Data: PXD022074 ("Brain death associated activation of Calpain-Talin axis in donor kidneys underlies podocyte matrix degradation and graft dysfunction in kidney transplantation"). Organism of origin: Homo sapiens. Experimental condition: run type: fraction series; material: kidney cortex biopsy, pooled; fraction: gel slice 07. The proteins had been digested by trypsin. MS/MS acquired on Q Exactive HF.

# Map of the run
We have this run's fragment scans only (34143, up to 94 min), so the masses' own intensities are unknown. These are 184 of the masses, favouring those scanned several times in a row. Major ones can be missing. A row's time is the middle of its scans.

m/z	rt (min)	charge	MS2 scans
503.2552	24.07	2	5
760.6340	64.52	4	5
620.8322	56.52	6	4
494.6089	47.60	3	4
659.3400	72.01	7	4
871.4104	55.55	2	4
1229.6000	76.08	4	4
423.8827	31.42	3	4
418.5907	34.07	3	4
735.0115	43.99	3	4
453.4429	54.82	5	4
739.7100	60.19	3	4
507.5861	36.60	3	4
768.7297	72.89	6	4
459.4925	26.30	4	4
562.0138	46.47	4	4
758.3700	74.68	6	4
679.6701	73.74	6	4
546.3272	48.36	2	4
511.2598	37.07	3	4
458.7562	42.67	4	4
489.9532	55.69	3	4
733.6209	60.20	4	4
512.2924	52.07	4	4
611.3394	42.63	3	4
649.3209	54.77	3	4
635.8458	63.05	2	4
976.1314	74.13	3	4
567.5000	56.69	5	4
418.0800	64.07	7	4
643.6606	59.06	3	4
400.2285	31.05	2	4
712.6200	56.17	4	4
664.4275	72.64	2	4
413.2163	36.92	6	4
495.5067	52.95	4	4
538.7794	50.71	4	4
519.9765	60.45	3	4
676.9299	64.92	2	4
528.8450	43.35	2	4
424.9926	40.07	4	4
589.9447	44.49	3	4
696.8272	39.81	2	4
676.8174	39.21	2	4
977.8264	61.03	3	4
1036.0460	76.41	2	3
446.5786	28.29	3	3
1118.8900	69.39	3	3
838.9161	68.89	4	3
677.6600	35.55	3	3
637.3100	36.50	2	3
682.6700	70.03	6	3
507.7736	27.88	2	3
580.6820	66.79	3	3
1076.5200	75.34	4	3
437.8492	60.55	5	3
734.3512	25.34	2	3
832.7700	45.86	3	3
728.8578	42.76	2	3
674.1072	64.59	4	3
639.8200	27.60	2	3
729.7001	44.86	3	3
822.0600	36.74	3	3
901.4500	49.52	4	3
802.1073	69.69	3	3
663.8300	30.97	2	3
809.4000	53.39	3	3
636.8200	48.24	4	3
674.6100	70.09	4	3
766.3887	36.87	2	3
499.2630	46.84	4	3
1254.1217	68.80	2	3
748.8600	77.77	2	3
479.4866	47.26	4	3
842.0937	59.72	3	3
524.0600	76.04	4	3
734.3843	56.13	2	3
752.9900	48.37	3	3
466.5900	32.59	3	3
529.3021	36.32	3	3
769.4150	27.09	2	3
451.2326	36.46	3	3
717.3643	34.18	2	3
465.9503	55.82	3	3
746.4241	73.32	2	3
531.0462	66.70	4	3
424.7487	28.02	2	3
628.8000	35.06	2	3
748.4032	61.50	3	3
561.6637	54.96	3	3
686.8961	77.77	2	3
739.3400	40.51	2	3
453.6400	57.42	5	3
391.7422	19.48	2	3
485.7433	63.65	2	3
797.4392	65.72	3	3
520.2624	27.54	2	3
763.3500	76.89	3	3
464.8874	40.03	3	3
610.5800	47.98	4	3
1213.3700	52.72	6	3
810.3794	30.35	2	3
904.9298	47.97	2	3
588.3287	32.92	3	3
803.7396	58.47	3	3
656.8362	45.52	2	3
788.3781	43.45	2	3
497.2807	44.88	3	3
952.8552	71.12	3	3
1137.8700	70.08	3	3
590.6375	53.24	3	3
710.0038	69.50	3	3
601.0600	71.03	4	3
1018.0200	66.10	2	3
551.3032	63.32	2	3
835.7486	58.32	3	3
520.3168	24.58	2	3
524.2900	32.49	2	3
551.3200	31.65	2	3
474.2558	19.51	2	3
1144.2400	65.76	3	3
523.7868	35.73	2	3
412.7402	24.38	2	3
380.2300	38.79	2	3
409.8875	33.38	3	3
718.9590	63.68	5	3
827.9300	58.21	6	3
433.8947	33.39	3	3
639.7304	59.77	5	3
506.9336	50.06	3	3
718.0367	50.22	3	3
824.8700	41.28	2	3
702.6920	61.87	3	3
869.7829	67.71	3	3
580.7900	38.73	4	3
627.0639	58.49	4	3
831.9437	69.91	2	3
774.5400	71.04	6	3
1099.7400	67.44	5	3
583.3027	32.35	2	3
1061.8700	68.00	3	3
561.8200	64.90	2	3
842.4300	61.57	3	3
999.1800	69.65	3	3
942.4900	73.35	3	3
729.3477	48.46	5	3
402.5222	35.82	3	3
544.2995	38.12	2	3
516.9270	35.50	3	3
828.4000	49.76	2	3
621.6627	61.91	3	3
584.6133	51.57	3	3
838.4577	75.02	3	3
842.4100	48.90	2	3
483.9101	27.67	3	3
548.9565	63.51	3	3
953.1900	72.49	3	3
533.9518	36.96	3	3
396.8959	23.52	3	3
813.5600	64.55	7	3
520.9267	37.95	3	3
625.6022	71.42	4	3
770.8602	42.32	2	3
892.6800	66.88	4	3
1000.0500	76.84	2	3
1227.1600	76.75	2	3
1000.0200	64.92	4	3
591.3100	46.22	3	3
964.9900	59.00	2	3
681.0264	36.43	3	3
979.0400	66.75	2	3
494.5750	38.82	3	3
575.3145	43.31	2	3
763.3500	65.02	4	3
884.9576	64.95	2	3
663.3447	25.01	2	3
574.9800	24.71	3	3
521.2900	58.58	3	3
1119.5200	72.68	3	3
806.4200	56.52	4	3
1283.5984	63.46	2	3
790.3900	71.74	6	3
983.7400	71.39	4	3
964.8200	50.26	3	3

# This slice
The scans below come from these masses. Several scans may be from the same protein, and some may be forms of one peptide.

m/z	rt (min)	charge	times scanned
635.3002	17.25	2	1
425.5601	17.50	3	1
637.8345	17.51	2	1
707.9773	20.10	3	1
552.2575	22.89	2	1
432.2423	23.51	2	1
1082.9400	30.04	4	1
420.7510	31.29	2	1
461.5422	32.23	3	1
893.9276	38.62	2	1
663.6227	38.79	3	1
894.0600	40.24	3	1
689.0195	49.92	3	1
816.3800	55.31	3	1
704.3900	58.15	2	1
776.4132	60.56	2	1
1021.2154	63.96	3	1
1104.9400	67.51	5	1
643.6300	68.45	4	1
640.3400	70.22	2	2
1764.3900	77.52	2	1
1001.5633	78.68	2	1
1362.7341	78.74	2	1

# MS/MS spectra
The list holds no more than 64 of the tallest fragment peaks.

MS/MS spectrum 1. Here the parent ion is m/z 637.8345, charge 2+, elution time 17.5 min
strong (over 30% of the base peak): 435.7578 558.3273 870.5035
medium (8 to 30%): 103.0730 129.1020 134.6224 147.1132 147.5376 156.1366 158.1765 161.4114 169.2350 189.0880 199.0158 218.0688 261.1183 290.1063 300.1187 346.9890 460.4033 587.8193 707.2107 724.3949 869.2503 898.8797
Possible sequences:
#1 TSESPSKPGEKK 90%
Ion assignments: y1-H2O+ = 129.10, y1+ = 147.11, b2+ = 189.09, b3-H2O+ = 300.12, y8++ = 435.76, y5+ = 558.33, y8+ = 870.50

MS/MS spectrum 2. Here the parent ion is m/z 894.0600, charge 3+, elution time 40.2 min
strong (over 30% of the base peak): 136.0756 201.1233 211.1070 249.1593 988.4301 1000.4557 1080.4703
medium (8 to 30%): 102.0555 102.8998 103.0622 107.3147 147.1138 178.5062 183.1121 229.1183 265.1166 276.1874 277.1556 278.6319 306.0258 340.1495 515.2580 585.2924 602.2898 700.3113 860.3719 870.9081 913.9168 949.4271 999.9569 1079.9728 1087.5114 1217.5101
Possible sequences:
#1 EVEYC(+57.02)TASGSWNDRQPVDSTSYK isolated at M+1 90%
Ion assignments: a1+ = 102.06, immonium Y = 136.08, y1+ = 147.11, a2+ = 201.12, b2-H2O+ = 211.11, b2+ = 229.12, b3-H2O+ = 340.15, y5+ = 585.29, y6+ = 700.31, y16++ = 913.92, y17++ = 949.43, y18++ = 999.96, y18++ isotope = 1000.46, y19++ = 1079.97, y19++ isotope = 1080.47, y21-NH3++ = 1217.51

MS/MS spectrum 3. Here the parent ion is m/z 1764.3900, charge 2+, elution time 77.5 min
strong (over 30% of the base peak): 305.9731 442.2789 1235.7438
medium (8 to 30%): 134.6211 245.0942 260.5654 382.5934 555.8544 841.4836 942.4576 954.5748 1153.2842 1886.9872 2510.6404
Possible sequences:
#1 AVENTVQEAVGQDEAVYMEEVPLALTAQVPGLR isolated at M+1 55%
Ion assignments: y4+ = 442.28, y8+ = 841.48, b9+ = 942.46, y9+ = 954.57, y12+ = 1235.74, y17+ = 1886.99

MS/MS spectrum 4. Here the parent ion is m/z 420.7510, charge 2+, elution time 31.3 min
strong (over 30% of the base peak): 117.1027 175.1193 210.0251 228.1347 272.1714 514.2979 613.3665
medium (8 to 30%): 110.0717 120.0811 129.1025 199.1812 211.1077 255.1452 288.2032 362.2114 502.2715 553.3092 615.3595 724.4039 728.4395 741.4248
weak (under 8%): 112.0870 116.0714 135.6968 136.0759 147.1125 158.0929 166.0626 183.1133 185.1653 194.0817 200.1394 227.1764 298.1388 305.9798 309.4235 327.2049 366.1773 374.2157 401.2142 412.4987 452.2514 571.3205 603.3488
Possible sequences:
#1 VQVLEPR 99%
Ion assignments: immonium R-NH3 = 112.09, y1-NH3+ = 158.09, y1+ = 175.12, a2+ = 200.14, b2-NH3+ = 211.11, b2+ = 228.13, y2-NH3+ = 255.15, y2+ = 272.17, b3+ = 327.20, y6-H2O++ = 362.21, y3+ = 401.21, y4+ = 514.30, y5+ = 613.37, y6-NH3+ = 724.40, y6+ = 741.42

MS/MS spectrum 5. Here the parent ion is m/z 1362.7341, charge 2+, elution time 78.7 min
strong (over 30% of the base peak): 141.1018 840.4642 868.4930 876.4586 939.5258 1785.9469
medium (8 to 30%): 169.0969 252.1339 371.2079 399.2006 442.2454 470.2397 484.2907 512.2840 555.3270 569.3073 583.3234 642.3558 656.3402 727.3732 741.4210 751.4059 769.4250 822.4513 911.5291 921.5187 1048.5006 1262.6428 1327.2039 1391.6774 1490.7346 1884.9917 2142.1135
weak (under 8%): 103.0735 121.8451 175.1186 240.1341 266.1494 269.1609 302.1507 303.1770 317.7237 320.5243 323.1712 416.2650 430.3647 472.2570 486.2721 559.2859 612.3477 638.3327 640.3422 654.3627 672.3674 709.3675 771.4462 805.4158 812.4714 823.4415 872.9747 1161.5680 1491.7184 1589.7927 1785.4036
Possible sequences:
#1 APPGFLGSLVPVVVETLGDAYPELQR 99%
Ion assignments: a2+ = 141.10, b2+ = 169.10, y1+ = 175.12, int. PPG = 252.13, b3+ = 266.15, int. PGF = 302.15, y2+ = 303.18, b4+ = 323.17, int. PPGF = 399.20, y3+ = 416.27, a5+ = 442.25, b5+ = 470.24, int. PGFLG = 472.26, int. PPGFL = 512.28, a6+ = 555.33, int. PGFLGS = 559.29, int. PPGFLG = 569.31, b6+ = 583.32, a7+ = 612.35, b7+ = 640.34, y5+ = 642.36, b8-H2O+ = 709.37, b8+ = 727.37, y6+ = 805.42, b9-H2O+ = 822.45, b9+ = 840.46, y7+ = 876.46, a10+ = 911.53, b10-H2O+ = 921.52, b10+ = 939.53, y9+ = 1048.50, y10+ = 1161.57, y11+ = 1262.64, y25++ = 1327.20, y12+ = 1391.68, y13+ = 1490.73, y14+ = 1589.79, y16+ = 1785.95, y17+ = 1884.99, y20+ = 2142.11

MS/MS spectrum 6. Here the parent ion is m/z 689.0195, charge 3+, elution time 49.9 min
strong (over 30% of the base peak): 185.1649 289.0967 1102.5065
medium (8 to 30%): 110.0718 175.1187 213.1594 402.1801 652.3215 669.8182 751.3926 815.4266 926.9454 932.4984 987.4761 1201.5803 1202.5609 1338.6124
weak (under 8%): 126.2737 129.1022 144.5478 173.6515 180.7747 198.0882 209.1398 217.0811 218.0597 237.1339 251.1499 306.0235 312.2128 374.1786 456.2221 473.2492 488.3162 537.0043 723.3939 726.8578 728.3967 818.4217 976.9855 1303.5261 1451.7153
Possible sequences:
#1 LVGC(+57.02)AIIHVN(+0.98)GDSPEEVVR 99%
Ion assignments: immonium H = 110.07, y1+ = 175.12, a2+ = 185.16, int. HV-CO = 209.14, b2+ = 213.16, int. GC(+57.02) = 218.06, int. HV = 237.13, int. IH = 251.15, int. GC(+57.02)A = 289.10, int. GC(+57.02)AI = 402.18, y12++ = 669.82, y6+ = 728.40, y7+ = 815.43, y15++ = 818.42, y17++ = 926.95, y9+ = 987.48, y10+ = 1102.51, y11+ = 1201.58, y12+ = 1338.61, y13+ = 1451.72

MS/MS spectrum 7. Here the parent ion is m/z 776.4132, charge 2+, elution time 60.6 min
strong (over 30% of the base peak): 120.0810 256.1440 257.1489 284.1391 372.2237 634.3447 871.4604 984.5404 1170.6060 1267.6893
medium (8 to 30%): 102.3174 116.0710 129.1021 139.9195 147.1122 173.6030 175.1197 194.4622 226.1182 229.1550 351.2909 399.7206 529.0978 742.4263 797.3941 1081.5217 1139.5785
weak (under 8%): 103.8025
Possible sequences: no confident match

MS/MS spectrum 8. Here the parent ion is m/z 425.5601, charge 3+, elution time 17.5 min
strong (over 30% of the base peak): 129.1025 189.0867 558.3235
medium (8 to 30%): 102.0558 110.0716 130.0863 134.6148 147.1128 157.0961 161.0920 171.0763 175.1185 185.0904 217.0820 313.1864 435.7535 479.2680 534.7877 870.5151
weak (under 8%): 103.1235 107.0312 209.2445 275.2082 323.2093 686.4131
The same neutral mass as scan 1, at another charge and at about the same time. Recurring here: scan 1's b2+, y1+, y5+, y8+ and y8++.
Possible sequences:
#1 TSESPSKPGEKK 90%
Ion assignments: immonium E = 102.06, y1-H2O+ = 129.10, y1-NH3+ = 130.09, y1+ = 147.11, int. SP-CO = 157.10, a2+ = 161.09, b2-H2O+ = 171.08, int. SP = 185.09, b2+ = 189.09, int. SE = 217.08, y2+ = 275.21, int. PSK = 313.19, y8++ = 435.75, y9++ = 479.27, y10-H2O++ = 534.79, y5+ = 558.32, y6+ = 686.41, y8+ = 870.52

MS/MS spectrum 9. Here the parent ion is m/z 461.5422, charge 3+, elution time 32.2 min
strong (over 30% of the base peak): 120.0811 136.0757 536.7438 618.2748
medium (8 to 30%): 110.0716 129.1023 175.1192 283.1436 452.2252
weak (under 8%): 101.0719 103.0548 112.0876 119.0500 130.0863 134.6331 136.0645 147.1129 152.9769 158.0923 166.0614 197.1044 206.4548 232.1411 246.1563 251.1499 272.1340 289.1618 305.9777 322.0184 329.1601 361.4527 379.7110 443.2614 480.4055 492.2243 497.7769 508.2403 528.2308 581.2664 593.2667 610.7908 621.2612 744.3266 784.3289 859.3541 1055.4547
Possible sequences:
#1 FYGRDYEYNR 99%
Ion assignments: immonium R-NH3 = 112.09, immonium F = 120.08, immonium Y = 136.08, y1-NH3+ = 158.09, y1+ = 175.12, y2-NH3+ = 272.13, a2+ = 283.14, y2+ = 289.16, y3+ = 452.23, y7++ = 508.24, y8-NH3++ = 528.23, y8++ = 536.74, y4+ = 581.27, y9++ = 618.27, y5+ = 744.33, y6+ = 859.35, y8-NH3+ = 1055.45

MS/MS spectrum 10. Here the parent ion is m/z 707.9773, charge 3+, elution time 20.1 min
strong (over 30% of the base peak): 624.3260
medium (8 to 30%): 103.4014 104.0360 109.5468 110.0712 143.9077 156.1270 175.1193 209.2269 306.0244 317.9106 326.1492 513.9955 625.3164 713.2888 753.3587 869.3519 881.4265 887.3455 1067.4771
Possible sequences:
#1 STHTDGGGSSPAGEQEPSQHR 90%
Ion assignments: immonium H = 110.07, y1+ = 175.12, b3+ = 326.15, y5+ = 624.33, b8+ = 713.29, y6+ = 753.36, b10-H2O+ = 869.35, y7+ = 881.43, b10+ = 887.35, y9+ = 1067.48

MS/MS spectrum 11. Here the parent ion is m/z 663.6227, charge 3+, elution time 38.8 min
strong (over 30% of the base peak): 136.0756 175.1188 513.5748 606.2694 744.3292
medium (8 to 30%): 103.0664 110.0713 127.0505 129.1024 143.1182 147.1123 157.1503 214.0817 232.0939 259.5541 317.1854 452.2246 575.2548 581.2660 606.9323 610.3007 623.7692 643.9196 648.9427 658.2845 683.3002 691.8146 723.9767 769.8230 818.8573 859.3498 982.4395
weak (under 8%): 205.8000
Relative to scan 9, this peptide measures about 606.24 Da heavier. The peaks in common include that scan's y1+, y3+, y4+, y5+ and y6+.
Possible sequences:
#1 GDYDRFYGRDYEYNR 90%
Ion assignments: immonium Y = 136.08, y1+ = 175.12, y3+ = 452.22, y4+ = 581.27, y13+++ = 606.27, y10-NH3++ = 683.30, y10++ = 691.81, y5+ = 744.33, y12-NH3++ = 818.86, y6+ = 859.35

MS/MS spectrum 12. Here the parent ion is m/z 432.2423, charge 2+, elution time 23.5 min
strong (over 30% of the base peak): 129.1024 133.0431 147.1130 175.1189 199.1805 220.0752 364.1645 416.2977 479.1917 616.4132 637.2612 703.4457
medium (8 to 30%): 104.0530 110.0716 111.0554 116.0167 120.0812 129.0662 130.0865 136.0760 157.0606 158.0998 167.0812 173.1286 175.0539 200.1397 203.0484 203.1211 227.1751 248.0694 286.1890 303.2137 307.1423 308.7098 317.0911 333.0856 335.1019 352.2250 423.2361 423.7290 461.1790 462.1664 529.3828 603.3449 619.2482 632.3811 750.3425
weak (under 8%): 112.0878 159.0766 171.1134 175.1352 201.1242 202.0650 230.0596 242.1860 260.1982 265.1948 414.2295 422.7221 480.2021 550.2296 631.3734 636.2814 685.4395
Possible sequences:
#1 C(+57.02)SSLLKR 99%
Ion assignments: immonium R-NH3 = 112.09, a1+ = 133.04, int. SL-CO = 173.13, y1+ = 175.12, int. LL-CO = 199.18, int. SL = 201.12, a2+ = 220.08, int. LL = 227.18, b2-H2O+ = 230.06, int. LK = 242.19, b2+ = 248.07, y4++ = 265.19, y2-NH3+ = 286.19, y2+ = 303.21, y5++ = 308.71, b3-H2O+ = 317.09, b3+ = 335.10, y6++ = 352.23, y3+ = 416.30, p-H2O++ = 423.24, p-NH3++ = 423.73, y4+ = 529.38, y5+ = 616.41, y6-H2O+ = 685.44, y6+ = 703.45

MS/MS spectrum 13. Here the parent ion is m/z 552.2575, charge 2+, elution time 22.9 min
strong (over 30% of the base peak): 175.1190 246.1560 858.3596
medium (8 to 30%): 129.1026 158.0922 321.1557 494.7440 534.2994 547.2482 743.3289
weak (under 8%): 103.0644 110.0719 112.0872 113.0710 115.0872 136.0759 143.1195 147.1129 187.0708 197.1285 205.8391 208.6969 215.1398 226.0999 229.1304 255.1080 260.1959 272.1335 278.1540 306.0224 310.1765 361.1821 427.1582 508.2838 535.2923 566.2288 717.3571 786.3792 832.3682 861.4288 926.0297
Possible sequences:
#1 DRDGLGEDAR 99%
Ion assignments: immonium R-NH3 = 112.09, y1-NH3+ = 158.09, y1+ = 175.12, int. GE = 187.07, y2-NH3+ = 229.13, y2+ = 246.16, b2-NH3+ = 255.11, b2+ = 272.13, y3+ = 361.18, b4-NH3+ = 427.16, y9++ = 494.74, y5+ = 547.25, y7+ = 717.36, b7+ = 743.33, y8+ = 832.37, b8+ = 858.36

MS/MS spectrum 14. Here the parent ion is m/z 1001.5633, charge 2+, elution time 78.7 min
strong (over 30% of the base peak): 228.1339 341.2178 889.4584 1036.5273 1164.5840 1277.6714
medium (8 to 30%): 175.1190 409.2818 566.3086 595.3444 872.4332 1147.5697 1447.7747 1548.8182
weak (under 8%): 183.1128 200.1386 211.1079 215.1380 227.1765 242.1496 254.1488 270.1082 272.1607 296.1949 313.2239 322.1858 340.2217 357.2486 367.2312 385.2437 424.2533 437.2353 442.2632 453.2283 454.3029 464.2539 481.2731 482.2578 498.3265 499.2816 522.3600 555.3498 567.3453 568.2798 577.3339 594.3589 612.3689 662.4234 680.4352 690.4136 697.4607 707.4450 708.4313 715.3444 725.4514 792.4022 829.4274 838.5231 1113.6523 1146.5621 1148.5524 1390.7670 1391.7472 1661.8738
Possible sequences:
#1 LNLLTGLLQFPPELMFR 99%
Ion assignments: y1+ = 175.12, a2+ = 200.14, b2-NH3+ = 211.11, int. LT = 215.14, int. LL = 227.18, b2+ = 228.13, int. LQ = 242.15, int. LTG-H2O = 254.15, int. LTG = 272.16, a3+ = 313.22, y2+ = 322.19, b3+ = 341.22, int. LLTG = 385.24, int. PPEL = 437.24, int. NLLT = 442.26, y3+ = 453.23, b4+ = 454.30, b5+ = 555.35, y4+ = 566.31, int. PPELM = 568.28, b6-H2O+ = 594.36, b6-NH3+ = 595.34, b6+ = 612.37, a7+ = 697.46, b7-H2O+ = 707.45, b7-NH3+ = 708.43, int. PPELMF = 715.34, b7+ = 725.45, y6+ = 792.40, y7-NH3+ = 872.43, y7+ = 889.46, y8+ = 1036.53, b10+ = 1113.65, y9-H2O+ = 1146.56, y9-NH3+ = 1147.57, y9+ = 1164.58, y10+ = 1277.67, y11+ = 1390.77, y12+ = 1447.77, y13+ = 1548.82

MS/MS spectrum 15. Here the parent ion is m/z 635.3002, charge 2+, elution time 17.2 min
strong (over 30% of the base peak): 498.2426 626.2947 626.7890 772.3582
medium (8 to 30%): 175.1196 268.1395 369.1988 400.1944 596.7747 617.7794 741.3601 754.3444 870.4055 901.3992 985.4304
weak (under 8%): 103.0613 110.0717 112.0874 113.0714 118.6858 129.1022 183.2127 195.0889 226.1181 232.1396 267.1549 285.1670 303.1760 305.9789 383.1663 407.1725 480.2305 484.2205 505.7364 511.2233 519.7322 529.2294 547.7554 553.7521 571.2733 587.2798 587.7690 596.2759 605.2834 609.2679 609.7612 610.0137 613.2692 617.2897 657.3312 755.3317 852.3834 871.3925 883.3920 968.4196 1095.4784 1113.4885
Possible sequences:
#1 QRDEKDEHGR 99%
Ion assignments: immonium H = 110.07, immonium R-NH3 = 112.09, y1+ = 175.12, int. HG = 195.09, y2+ = 232.14, b2-H2O+ = 267.15, b2-NH3+ = 268.14, b2+ = 285.17, y3+ = 369.20, b3-NH3+ = 383.17, b3+ = 400.19, y4-H2O+ = 480.23, y8-H2O++ = 484.22, y4+ = 498.24, b4-H2O+ = 511.22, b8++ = 519.73, b4+ = 529.23, y9++ = 571.27, y5+ = 613.27, p-H2O++ = 626.29, p-NH3++ = 626.79, b5+ = 657.33, y6+ = 741.36, b6-H2O+ = 754.34, b6-NH3+ = 755.33, b6+ = 772.36, y7+ = 870.41, b7-H2O+ = 883.39, b7+ = 901.40, y8+ = 985.43, b9+ = 1095.48

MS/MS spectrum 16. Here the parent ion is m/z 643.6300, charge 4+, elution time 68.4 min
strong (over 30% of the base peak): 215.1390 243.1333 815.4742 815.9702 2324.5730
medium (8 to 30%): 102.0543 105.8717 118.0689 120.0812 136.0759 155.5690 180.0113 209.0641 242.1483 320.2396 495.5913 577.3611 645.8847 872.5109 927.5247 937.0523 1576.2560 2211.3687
Possible sequences:
#1 EILETIQLPLEHPELLSLGLRR isolated at M+2 60%
Ion assignments: a1+ = 102.05, a2+ = 215.14, int. IQ = 242.15, b2+ = 243.13, y10++ = 577.36, y11++ = 645.88, y14++ = 815.47, y14++ isotope = 815.97, y16-NH3++ = 927.52

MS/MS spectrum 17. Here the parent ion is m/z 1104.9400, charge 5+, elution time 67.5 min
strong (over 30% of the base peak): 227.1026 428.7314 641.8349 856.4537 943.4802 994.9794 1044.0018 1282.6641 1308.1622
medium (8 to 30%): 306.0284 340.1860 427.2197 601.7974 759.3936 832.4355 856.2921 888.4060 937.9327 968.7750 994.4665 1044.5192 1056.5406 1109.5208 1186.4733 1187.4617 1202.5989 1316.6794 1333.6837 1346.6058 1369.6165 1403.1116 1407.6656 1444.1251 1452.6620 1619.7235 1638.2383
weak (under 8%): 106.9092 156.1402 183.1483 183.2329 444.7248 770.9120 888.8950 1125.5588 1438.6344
Possible sequences: unassigned

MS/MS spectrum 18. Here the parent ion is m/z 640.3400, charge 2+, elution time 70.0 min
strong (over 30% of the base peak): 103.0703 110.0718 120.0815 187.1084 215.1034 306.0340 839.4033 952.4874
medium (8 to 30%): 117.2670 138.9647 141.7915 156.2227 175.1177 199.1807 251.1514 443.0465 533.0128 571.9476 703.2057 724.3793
Possible sequences:
#1 DVIIDLLC(+57.02)YR 99%
Ion assignments: y1+ = 175.12, a2+ = 187.11, b2+ = 215.10, y5+ = 724.38, y6+ = 839.40, y7+ = 952.49

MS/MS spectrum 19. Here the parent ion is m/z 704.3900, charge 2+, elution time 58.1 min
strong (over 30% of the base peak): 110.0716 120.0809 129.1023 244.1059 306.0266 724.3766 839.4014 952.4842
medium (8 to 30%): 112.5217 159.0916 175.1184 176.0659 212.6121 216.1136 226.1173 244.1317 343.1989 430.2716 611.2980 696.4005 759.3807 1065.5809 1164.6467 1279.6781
Relative to scan 18, this peptide measures about 128.10 Da heavier. The peaks in common include scan 18's y1+, y5+, y6+ and y7+. Shifted by that mass: scan 18's b2+ to 343.20 (b3+ here).
Possible sequences:
#1 KDVIIDLLC(+57.02)YR 99%
Ion assignments: y1+ = 175.12, b2-H2O+ = 226.12, b2+ = 244.13, b3+ = 343.20, y4+ = 611.30, y5+ = 724.38, y6+ = 839.40, y7+ = 952.48, y8+ = 1065.58, y9+ = 1164.65, y10+ = 1279.68

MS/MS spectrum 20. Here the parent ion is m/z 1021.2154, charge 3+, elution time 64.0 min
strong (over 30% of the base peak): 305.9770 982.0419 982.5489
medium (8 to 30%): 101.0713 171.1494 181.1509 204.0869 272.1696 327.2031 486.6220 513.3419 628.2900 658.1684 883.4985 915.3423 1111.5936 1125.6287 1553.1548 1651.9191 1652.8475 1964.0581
Possible sequences:
#1 VVQEGDVLC(+57.02)VPTIGQVEILEGSPEKLPR 90%
Ion assignments: immonium Q = 101.07, a2+ = 171.15, y2+ = 272.17, b3+ = 327.20, y4+ = 513.34, b6+ = 628.29, y8+ = 883.50, y18++ = 982.04, y18++ isotope = 982.55, y20++ = 1111.59, y10+ = 1125.63, y15+ = 1651.92

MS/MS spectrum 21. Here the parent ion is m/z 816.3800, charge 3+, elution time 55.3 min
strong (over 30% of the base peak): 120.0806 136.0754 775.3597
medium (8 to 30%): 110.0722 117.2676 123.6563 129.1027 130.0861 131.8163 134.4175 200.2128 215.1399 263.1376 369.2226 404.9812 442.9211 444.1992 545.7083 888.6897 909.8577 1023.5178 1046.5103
Possible sequences:
#1 LTFLNRGEDYVMTMPYAHC(+57.02)K isolated at M+1 55%
#2 LTFLN(+0.98)RGEDYVMTMPYAHC(+57.02)K 5%
Either deamidation, or the instrument picked a heavier isotope.
Ion assignments (top candidate): immonium H = 110.07, immonium F = 120.08, y1-H2O+ = 129.10, y1-NH3+ = 130.09, immonium Y = 136.08, b2+ = 215.14, int. YV = 263.14, y3+ = 444.20, y6+ = 775.36, b9+ = 1046.51

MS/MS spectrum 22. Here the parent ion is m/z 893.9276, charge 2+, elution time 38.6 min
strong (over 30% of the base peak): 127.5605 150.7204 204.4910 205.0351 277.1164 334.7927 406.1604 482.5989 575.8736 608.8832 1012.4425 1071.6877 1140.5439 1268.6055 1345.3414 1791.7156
Possible sequences:
#1 FEELQKETFTTEER 90%
Ion assignments: b2+ = 277.12, b3+ = 406.16, y8+ = 1012.44, y9+ = 1140.54, y10+ = 1268.61

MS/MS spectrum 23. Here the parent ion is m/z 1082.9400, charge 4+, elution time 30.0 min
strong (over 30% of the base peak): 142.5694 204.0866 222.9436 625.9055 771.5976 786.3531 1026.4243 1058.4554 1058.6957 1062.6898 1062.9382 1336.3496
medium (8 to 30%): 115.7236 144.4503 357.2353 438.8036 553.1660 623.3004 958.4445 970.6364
Possible sequences: no peptide assigned

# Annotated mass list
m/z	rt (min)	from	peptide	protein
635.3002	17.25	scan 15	QRDEKDEHGR	HNRNPUL2
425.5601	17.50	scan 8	TSESPSKPGEKK	CAST
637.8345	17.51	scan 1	TSESPSKPGEKK	CAST
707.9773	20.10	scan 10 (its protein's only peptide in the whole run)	STHTDGGGSSPAGEQEPSQHR	PAPLN (rests on one peptide)
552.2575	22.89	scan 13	DRDGLGEDAR	PEX6
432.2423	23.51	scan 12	C(+57.02)SSLLKR	OSBPL8
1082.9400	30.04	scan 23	not assigned	-
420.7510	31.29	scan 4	VQVLEPR	PEX6
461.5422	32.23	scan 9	FYGRDYEYNR	HNRNPUL2
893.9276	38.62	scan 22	FEELQKETFTTEER	DHTKD1
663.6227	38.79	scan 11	GDYDRFYGRDYEYNR	HNRNPUL2
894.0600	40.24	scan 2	EVEYC(+57.02)TASGSWNDRQPVDSTSYK isolated at M+1	PTPRM
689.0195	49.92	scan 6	LVGC(+57.02)AIIHVN(+0.98)GDSPEEVVR	DHTKD1
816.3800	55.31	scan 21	LTFLNRGEDYVMTMPYAHC(+57.02)K isolated at M+1 (uncertain)	OSBPL8, if the peptide is right
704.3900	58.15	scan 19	KDVIIDLLC(+57.02)YR	DHTKD1
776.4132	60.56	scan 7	not assigned	-
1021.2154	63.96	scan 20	VVQEGDVLC(+57.02)VPTIGQVEILEGSPEKLPR	PEX6
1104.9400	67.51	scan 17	not assigned	-
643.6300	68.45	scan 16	EILETIQLPLEHPELLSLGLRR isolated at M+2 (uncertain)	PEX6, if the peptide is right
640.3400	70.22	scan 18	DVIIDLLC(+57.02)YR	DHTKD1
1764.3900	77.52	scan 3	AVENTVQEAVGQDEAVYMEEVPLALTAQVPGLR isolated at M+1 (uncertain)	AARS2, if the peptide is right
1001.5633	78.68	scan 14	LNLLTGLLQFPPELMFR	DHTKD1
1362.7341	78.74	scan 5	APPGFLGSLVPVVVETLGDAYPELQR	AARS2

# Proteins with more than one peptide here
- Scans 4, 13 and 20: 3 peptides of Peroxisomal ATPase PEX6 (PEX6, Q13608). These scans cover residues 242-248, 350-377 and 537-546 of its 980 residues. Scan 16 may belong here too.
- Scans 6, 14, 18, 19 and 22: 5 peptides of 2-oxoadipate dehydrogenase complex component E1 (DHTKD1, Q96HY7). These scans cover residues 150-163, 227-243, 389-407 and 421-431 of its 919 residues.
- Scans 9, 11 and 15: 3 peptides of Heterogeneous nuclear ribonucleoprotein U-like protein 2 (HNRNPUL2, Q1KMD3). These scans cover residues 203-212 and 696-710 of its 747 residues.